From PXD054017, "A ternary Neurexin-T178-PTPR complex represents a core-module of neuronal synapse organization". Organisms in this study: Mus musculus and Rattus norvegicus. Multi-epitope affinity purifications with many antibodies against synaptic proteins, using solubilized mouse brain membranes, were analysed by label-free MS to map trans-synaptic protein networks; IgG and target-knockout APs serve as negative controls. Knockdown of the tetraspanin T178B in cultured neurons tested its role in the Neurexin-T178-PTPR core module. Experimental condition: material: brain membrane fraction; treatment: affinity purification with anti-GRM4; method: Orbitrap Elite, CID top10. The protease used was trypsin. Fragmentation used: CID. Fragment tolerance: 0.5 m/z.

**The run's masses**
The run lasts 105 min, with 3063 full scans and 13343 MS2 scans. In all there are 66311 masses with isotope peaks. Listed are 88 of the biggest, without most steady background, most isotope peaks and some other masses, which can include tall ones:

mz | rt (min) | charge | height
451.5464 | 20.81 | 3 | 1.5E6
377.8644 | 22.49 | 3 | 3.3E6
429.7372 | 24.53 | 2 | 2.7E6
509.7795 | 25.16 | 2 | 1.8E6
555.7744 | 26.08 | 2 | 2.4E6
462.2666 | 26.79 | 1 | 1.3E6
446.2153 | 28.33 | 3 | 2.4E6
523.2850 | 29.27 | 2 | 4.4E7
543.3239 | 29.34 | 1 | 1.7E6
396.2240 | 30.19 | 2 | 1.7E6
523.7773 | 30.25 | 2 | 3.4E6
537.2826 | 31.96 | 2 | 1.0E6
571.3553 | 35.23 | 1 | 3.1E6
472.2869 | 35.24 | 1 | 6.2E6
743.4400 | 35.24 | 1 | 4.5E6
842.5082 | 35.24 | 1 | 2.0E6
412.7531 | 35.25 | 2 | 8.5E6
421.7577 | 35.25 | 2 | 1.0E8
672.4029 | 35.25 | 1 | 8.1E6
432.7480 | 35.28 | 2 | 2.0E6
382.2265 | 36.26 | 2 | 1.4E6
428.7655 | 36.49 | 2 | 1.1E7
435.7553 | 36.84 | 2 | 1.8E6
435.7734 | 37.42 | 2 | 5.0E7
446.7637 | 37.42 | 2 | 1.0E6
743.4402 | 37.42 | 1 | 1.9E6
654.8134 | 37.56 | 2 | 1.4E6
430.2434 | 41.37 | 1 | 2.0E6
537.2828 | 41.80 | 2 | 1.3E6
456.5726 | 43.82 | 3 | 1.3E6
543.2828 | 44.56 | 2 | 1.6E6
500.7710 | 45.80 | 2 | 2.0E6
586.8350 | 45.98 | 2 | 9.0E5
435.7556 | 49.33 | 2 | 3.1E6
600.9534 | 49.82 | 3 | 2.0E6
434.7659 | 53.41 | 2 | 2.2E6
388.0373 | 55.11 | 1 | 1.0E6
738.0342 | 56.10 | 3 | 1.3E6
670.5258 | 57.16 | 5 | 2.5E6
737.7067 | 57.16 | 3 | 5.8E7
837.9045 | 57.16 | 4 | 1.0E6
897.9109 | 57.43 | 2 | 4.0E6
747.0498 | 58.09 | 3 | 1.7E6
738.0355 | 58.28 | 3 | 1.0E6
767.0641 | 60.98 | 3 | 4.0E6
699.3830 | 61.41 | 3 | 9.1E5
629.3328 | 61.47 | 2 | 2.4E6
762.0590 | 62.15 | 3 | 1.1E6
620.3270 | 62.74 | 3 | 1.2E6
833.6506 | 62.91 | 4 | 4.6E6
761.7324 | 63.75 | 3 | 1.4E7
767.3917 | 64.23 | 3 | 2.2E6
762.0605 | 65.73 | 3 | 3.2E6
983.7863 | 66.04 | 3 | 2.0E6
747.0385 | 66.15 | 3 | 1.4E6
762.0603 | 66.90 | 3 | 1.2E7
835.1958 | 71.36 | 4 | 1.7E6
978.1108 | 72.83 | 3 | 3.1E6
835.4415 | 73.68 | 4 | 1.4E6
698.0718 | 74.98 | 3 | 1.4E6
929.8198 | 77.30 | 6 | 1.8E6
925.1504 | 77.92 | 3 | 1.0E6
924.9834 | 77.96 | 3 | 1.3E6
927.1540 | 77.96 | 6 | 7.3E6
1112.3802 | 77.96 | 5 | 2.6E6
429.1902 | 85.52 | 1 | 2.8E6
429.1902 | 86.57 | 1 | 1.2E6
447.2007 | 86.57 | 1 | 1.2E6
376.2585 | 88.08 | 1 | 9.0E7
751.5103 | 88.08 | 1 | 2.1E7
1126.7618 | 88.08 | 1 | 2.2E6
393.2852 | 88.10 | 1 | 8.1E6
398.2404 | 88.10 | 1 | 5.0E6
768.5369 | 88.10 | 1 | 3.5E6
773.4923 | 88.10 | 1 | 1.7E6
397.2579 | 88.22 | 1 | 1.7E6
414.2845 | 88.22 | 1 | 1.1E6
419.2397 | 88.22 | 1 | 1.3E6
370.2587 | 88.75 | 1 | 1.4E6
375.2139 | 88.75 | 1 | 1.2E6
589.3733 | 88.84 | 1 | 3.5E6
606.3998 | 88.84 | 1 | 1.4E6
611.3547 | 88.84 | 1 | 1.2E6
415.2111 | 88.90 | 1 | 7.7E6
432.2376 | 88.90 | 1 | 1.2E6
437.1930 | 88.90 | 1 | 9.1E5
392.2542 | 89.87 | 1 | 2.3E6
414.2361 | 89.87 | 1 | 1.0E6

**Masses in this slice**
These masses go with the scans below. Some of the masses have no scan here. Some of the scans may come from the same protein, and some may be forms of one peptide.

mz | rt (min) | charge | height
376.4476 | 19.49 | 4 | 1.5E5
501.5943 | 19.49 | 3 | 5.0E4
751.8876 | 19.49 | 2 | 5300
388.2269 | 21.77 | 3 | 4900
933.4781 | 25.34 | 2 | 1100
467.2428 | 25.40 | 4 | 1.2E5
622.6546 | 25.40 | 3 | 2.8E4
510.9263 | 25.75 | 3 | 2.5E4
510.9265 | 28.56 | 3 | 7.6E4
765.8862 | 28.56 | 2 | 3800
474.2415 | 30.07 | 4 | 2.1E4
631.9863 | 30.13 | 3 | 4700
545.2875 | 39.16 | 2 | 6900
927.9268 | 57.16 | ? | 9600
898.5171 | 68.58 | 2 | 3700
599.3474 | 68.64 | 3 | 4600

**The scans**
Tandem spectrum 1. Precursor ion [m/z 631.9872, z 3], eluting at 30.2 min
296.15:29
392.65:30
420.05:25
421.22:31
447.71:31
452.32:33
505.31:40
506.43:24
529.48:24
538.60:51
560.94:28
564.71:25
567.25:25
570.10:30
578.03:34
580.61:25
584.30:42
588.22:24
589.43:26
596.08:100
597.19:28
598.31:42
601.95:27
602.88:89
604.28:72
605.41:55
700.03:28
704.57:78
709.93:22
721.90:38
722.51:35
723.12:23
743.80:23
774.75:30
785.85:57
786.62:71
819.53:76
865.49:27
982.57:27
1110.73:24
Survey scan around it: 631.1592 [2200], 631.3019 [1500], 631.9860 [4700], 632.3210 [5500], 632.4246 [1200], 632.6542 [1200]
Suggested sequence: S[Formyl]AHKGFKGAYDAQGTLSK, 0.40; alternatively [Formyl]-SAHKGFKGAYDAQGTLSK, 0.35; alternatively SAHK[Formyl]GFKGAYDAQGTLSK, 0.05
Localization is not certain.
Source protein: Myelin basic protein (Mbp, P02688, Rattus norvegicus), if the peptide is right
Assigned peaks under the best match: {"y5+": 505.31, "y7+": 704.57, "y8+": 819.53, "y9+": 982.57, "y11+": 1110.73, "y14++": 721.90, "y15++": 785.85, "y16+++": 570.10, "b4+": 452.32, "b7++": 392.65, "b10++": 538.60, "b11++": 596.08, "b15++": 774.75, "b10-H2O++": 529.48, "b17-H2O++": 865.49, "a3+": 296.15, "b8++ or b12+++": 421.22}

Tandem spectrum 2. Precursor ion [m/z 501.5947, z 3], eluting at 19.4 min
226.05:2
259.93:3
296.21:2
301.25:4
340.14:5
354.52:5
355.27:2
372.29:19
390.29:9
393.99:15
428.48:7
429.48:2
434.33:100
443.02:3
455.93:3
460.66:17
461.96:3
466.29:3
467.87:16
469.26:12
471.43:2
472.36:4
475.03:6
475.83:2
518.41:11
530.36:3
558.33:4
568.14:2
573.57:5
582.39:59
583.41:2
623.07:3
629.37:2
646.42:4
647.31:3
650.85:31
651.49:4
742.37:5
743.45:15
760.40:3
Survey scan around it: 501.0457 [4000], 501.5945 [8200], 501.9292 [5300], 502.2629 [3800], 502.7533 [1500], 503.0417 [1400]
Suggested sequence: TTHYGSLPQKSQR, 0.99
Source protein: Myelin basic protein (Mbp, P02688, Rattus norvegicus)
Assigned peaks: {"y3+": 390.29, "y4+": 518.41, "y5+": 646.42, "y6+": 743.45, "y8++": 472.36, "y10++": 582.39, "y11++": 650.85, "y11+++": 434.33, "b3+": 340.14, "b7+": 760.40, "b7-H2O+": 742.37}

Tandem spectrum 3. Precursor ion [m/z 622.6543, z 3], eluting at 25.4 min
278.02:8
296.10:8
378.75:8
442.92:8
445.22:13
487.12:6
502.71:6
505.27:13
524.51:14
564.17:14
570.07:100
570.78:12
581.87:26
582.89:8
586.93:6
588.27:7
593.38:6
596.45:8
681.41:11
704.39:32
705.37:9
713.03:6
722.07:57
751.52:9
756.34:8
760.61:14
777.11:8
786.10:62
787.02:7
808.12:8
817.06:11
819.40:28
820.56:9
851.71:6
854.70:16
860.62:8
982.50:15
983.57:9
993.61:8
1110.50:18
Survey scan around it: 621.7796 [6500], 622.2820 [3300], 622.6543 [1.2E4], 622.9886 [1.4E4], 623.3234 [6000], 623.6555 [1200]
Suggested sequence: SAHKGFKGAYDAQGTLSK, 0.99
Source protein: Myelin basic protein (Mbp, P02688, Rattus norvegicus)
Assigned peaks: {"y5+": 505.27, "y7+": 704.39, "y8+": 819.40, "y9+": 982.50, "y11+": 1110.50, "y14++": 722.07, "y15++": 786.10, "y16++": 854.70, "y16+++": 570.07, "b3+": 296.10, "b7+": 756.34, "b7++": 378.75, "b9++": 442.92, "b11++": 581.87, "b13++": 681.41, "b15++": 760.61, "b16++": 817.06, "b17++": 860.62, "y14-H2O++": 713.03, "y15-H2O++": 777.11, "b3-H2O+": 278.02, "b15-H2O++": 751.52, "b16-H2O++": 808.12, "b10++ or y15+++": 524.51, "y7+ iso1": 705.37, "y8+ iso1": 820.56, "y9+ iso1": 983.57}

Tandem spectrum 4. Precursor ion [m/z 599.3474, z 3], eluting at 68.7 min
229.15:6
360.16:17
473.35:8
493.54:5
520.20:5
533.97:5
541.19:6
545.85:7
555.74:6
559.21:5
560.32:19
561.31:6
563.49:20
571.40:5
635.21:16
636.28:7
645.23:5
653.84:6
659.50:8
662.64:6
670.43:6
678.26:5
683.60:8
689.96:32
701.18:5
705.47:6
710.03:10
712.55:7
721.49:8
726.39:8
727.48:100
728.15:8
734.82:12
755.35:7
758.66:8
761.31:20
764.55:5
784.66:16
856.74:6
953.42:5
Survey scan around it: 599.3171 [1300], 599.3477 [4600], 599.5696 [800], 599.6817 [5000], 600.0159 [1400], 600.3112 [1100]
Suggested sequence: DIVLTQSPVLAVSLGQR, 0.99
Source protein: a variant or close relative of Ig-like domain-containing protein (ENSRNOG00000071026, F1LYU4, Rattus norvegicus)
Assigned peaks: {"y3+": 360.16, "y4+": 473.35, "y5+": 560.32, "y6+": 659.50, "y14++": 734.82, "y15++": 784.66, "b2+": 229.15, "b6+": 670.43, "b9+": 953.42, "b10++": 533.97, "b14-H2O++": 710.03, "y5+ iso1": 561.31}

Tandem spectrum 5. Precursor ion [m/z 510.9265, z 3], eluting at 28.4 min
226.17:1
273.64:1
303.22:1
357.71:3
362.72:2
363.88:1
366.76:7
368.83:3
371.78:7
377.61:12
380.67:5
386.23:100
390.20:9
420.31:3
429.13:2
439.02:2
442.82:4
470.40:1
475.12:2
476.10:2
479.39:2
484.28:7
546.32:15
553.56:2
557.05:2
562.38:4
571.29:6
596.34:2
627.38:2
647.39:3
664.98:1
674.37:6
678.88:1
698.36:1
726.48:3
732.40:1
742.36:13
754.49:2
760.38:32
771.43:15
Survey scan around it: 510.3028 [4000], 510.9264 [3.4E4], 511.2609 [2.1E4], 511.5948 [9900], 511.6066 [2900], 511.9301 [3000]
Relative to scan 2, the neutral mass is about 28.00 Da heavier. The peaks in common include that scan's b7+ and y3+. Shifted by that mass: that scan's y4+ to 546.32, y5+ to 674.37, y6+ to 771.43.
Suggested sequence: TTHYGSLPQK[Formyl]SQR, 0.90
Source protein: Myelin basic protein (Mbp, P02688, Rattus norvegicus)
Assigned peaks: {"y3+": 390.20, "y4+": 546.32, "y5+": 674.37, "y6+": 771.43, "y6++": 386.23, "y7++": 442.82, "b6+": 647.39, "b7+": 760.38, "b7++": 380.67, "b8++": 429.13, "b10++": 571.29, "b7-H2O+": 742.36, "b7-H2O++": 371.78, "b8-H2O++": 420.31, "b9-H2O++": 484.28, "b10-H2O++": 562.38, "y6-H2O++ or y6-NH3++": 377.61}

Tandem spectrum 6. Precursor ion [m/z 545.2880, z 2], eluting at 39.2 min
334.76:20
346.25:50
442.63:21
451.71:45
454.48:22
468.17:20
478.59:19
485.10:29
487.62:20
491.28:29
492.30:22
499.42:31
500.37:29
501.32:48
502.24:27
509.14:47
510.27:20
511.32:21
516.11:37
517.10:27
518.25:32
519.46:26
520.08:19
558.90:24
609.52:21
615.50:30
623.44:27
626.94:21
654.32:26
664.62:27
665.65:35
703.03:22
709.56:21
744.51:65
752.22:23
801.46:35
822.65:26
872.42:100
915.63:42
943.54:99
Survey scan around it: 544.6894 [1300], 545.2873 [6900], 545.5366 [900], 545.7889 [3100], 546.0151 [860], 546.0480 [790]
Suggested sequence: [Gln->pyro-Glu]-QRLSFEGAAK, 0.99
Source protein: Centromere protein V (Cenpv, Q9CXS4, Mus musculus)
Assigned peaks: {"y4+": 346.25, "y7+": 709.56, "y8+": 822.65, "b4+": 468.17, "b5+": 615.50, "b6+": 744.51, "b7+": 801.46, "b8+": 872.42, "b9+": 943.54}

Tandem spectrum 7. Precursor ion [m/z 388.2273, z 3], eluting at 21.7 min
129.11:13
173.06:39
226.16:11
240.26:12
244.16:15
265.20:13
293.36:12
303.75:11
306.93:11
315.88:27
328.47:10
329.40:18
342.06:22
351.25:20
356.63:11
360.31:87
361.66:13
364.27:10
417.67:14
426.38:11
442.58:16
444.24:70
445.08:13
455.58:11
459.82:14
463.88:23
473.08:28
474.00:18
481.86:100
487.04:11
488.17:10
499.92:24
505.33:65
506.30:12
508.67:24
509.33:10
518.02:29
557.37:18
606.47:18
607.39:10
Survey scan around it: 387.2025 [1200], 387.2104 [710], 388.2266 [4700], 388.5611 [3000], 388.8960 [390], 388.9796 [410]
Suggested sequence: SLKDITTKEK, 0.99
Source protein: ATP synthase peripheral stalk subunit OSCP, mitochondrial (Atp5po, Q06647, Rattus norvegicus)
Assigned peaks: {"y4+": 505.33, "y5+": 606.47, "y5++": 303.75, "y6++": 360.31, "y7++": 417.67, "y8++": 481.86, "b4+": 444.24, "b5+": 557.37, "y1-H2O+": 129.11, "b9-H2O++": 499.92, "a2+": 173.06, "b4+ iso1": 445.08, "y4+ iso1": 506.30}

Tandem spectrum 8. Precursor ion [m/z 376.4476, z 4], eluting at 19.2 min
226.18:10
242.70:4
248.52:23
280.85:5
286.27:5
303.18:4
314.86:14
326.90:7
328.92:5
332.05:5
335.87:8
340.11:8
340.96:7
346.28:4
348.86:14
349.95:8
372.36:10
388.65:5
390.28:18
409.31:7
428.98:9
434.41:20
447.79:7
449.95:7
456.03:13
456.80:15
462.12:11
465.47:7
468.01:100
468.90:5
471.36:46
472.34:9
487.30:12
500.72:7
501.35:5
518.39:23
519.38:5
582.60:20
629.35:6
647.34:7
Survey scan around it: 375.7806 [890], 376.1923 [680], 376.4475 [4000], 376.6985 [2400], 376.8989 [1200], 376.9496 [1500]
The same neutral mass as scan 2, at another charge and at about the same time. The peaks in common include scan 2's b3+, y3+, y4+, y10++ and y11+++.
Suggested sequence: TTHYGSLPQKSQR, 0.99
Source protein: Myelin basic protein (Mbp, P02688, Rattus norvegicus)
Assigned peaks: {"y2+": 303.18, "y3+": 390.28, "y4+": 518.39, "y7++": 428.98, "y10++": 582.60, "y11+++": 434.41, "y12+++": 468.01, "b3+": 340.11, "b6+": 647.34, "y4+ iso1": 519.38}

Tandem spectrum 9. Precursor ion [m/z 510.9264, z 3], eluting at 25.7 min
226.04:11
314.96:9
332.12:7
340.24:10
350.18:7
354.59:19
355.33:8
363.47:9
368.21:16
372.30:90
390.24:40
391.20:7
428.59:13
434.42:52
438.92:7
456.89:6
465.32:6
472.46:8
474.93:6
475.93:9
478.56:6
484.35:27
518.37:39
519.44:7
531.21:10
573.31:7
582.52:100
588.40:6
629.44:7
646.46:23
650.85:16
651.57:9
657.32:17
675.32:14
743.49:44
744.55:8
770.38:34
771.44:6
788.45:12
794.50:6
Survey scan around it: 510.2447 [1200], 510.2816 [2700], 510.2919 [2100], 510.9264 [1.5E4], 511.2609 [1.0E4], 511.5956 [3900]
Suggested sequence: [Formyl]-TTHYGSLPQKSQR, 0.45; alternatively T[Formyl]THYGSLPQKSQR, 0.20; alternatively TT[Formyl]HYGSLPQKSQR, 0.20
Localization is not certain.
Source protein: Myelin basic protein (Mbp, P02688, Rattus norvegicus)
Assigned peaks under the best match: {"y3+": 390.24, "y4+": 518.37, "y5+": 646.46, "y6+": 743.49, "y6++": 372.30, "y8++": 472.46, "y10++": 582.52, "y11++": 650.85, "b3+": 368.21, "b4+": 531.21, "b5+": 588.40, "b6+": 675.32, "b7+": 788.45, "y5-NH3+": 629.44, "y6-H2O++": 363.47, "b3-H2O+": 350.18, "b6-H2O+": 657.32, "b7-H2O+": 770.38, "a3+": 340.24, "y11+++ or b8-H2O++": 434.42, "y3+ iso1": 391.20, "y4+ iso1": 519.44, "y6+ iso1": 744.55, "b7-H2O+ iso1": 771.44}

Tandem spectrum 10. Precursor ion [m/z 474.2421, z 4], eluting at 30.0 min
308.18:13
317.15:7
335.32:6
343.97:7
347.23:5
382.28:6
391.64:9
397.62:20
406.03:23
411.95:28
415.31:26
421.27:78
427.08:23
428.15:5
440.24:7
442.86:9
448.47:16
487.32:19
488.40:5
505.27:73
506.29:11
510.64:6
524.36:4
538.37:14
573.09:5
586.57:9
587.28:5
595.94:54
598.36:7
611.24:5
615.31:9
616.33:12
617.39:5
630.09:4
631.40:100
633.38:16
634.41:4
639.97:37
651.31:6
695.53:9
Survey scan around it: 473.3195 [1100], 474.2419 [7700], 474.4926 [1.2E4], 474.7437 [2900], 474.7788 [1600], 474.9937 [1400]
Suggested sequence: [Formyl]-SAHKGFKGAYDAQGTLSK, 0.15; alternatively SAHKGFK[Formyl]GAYDAQGTLSK, 0.15; alternatively S[Formyl]AHKGFKGAYDAQGTLSK, 0.05
Localization is not certain.
Source protein: Myelin basic protein (Mbp, P02688, Rattus norvegicus), if the peptide is right
Assigned peaks under the best match: {"y3+": 347.23, "y5+": 505.27, "y6+": 633.38, "b10++": 538.37, "b11++": 595.94, "b12++": 631.40, "b13++": 695.53, "y5-H2O+": 487.32, "y6-H2O+": 615.31, "y6-NH3+": 616.33, "b8++ or b12+++": 421.27, "y4+ or b9-NH3++": 448.47, "y5-H2O+ iso1": 488.40, "y5+ iso1": 506.29, "y6-NH3+ iso1": 617.39, "y6+ iso1": 634.41}

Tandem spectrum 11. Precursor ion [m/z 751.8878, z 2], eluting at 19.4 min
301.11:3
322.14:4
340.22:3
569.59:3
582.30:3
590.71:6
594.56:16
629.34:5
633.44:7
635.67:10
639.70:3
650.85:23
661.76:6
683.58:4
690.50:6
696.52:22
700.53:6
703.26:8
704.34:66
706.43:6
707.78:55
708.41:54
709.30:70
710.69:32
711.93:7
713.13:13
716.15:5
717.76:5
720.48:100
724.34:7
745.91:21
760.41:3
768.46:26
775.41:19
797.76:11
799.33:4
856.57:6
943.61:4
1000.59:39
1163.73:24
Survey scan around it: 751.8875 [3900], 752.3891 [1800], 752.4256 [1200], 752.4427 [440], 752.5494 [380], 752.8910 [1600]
The same neutral mass as scan 2, in a different charge state and at about the same time. Recurring here: scan 2's b3+, b7+, y10++ and y11++.
Suggested sequence: TTHYGSLPQKSQR, 0.90
Source protein: Myelin basic protein (Mbp, P02688, Rattus norvegicus)
Assigned peaks: {"y7+": 856.57, "y8+": 943.61, "y9+": 1000.59, "y10+": 1163.73, "y10++": 582.30, "y11++": 650.85, "b3+": 340.22, "b7+": 760.41, "b3-H2O+": 322.14}

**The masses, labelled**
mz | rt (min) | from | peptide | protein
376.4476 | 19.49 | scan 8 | TTHYGSLPQKSQR | Mbp
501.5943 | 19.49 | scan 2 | TTHYGSLPQKSQR | Mbp
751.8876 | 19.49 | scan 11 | TTHYGSLPQKSQR | Mbp
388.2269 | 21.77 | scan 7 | SLKDITTKEK | Atp5po
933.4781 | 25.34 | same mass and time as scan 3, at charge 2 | SAHKGFKGAYDAQGTLSK | Mbp
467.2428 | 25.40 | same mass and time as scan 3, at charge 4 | SAHKGFKGAYDAQGTLSK | Mbp
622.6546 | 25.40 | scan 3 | SAHKGFKGAYDAQGTLSK | Mbp
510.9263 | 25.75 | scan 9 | [Formyl]-TTHYGSLPQKSQR (site uncertain) | Mbp
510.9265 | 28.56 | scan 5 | TTHYGSLPQK[Formyl]SQR | Mbp
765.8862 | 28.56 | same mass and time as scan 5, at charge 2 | TTHYGSLPQK[Formyl]SQR | Mbp
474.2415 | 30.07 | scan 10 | [Formyl]-SAHKGFKGAYDAQGTLSK (only a guess) | Mbp, if the peptide is right
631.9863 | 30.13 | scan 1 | S[Formyl]AHKGFKGAYDAQGTLSK (only a guess) | Mbp, if the peptide is right
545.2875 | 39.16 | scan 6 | [Gln->pyro-Glu]-QRLSFEGAAK | Cenpv
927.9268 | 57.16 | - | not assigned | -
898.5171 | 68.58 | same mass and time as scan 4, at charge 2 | DIVLTQSPVLAVSLGQR | a variant or close relative of Ig-like domain-containing protein (F1LYU4)
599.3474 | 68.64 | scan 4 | DIVLTQSPVLAVSLGQR | a variant or close relative of Ig-like domain-containing protein (F1LYU4)

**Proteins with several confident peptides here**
- Scans 2, 3, 5, 8, 9 and 11: 2 peptides of Myelin basic protein (Mbp, P02688, Rattus norvegicus). These scans cover residues 91-103 and 160-177 of its 195 residues. Scans 1 and 10 may belong here too.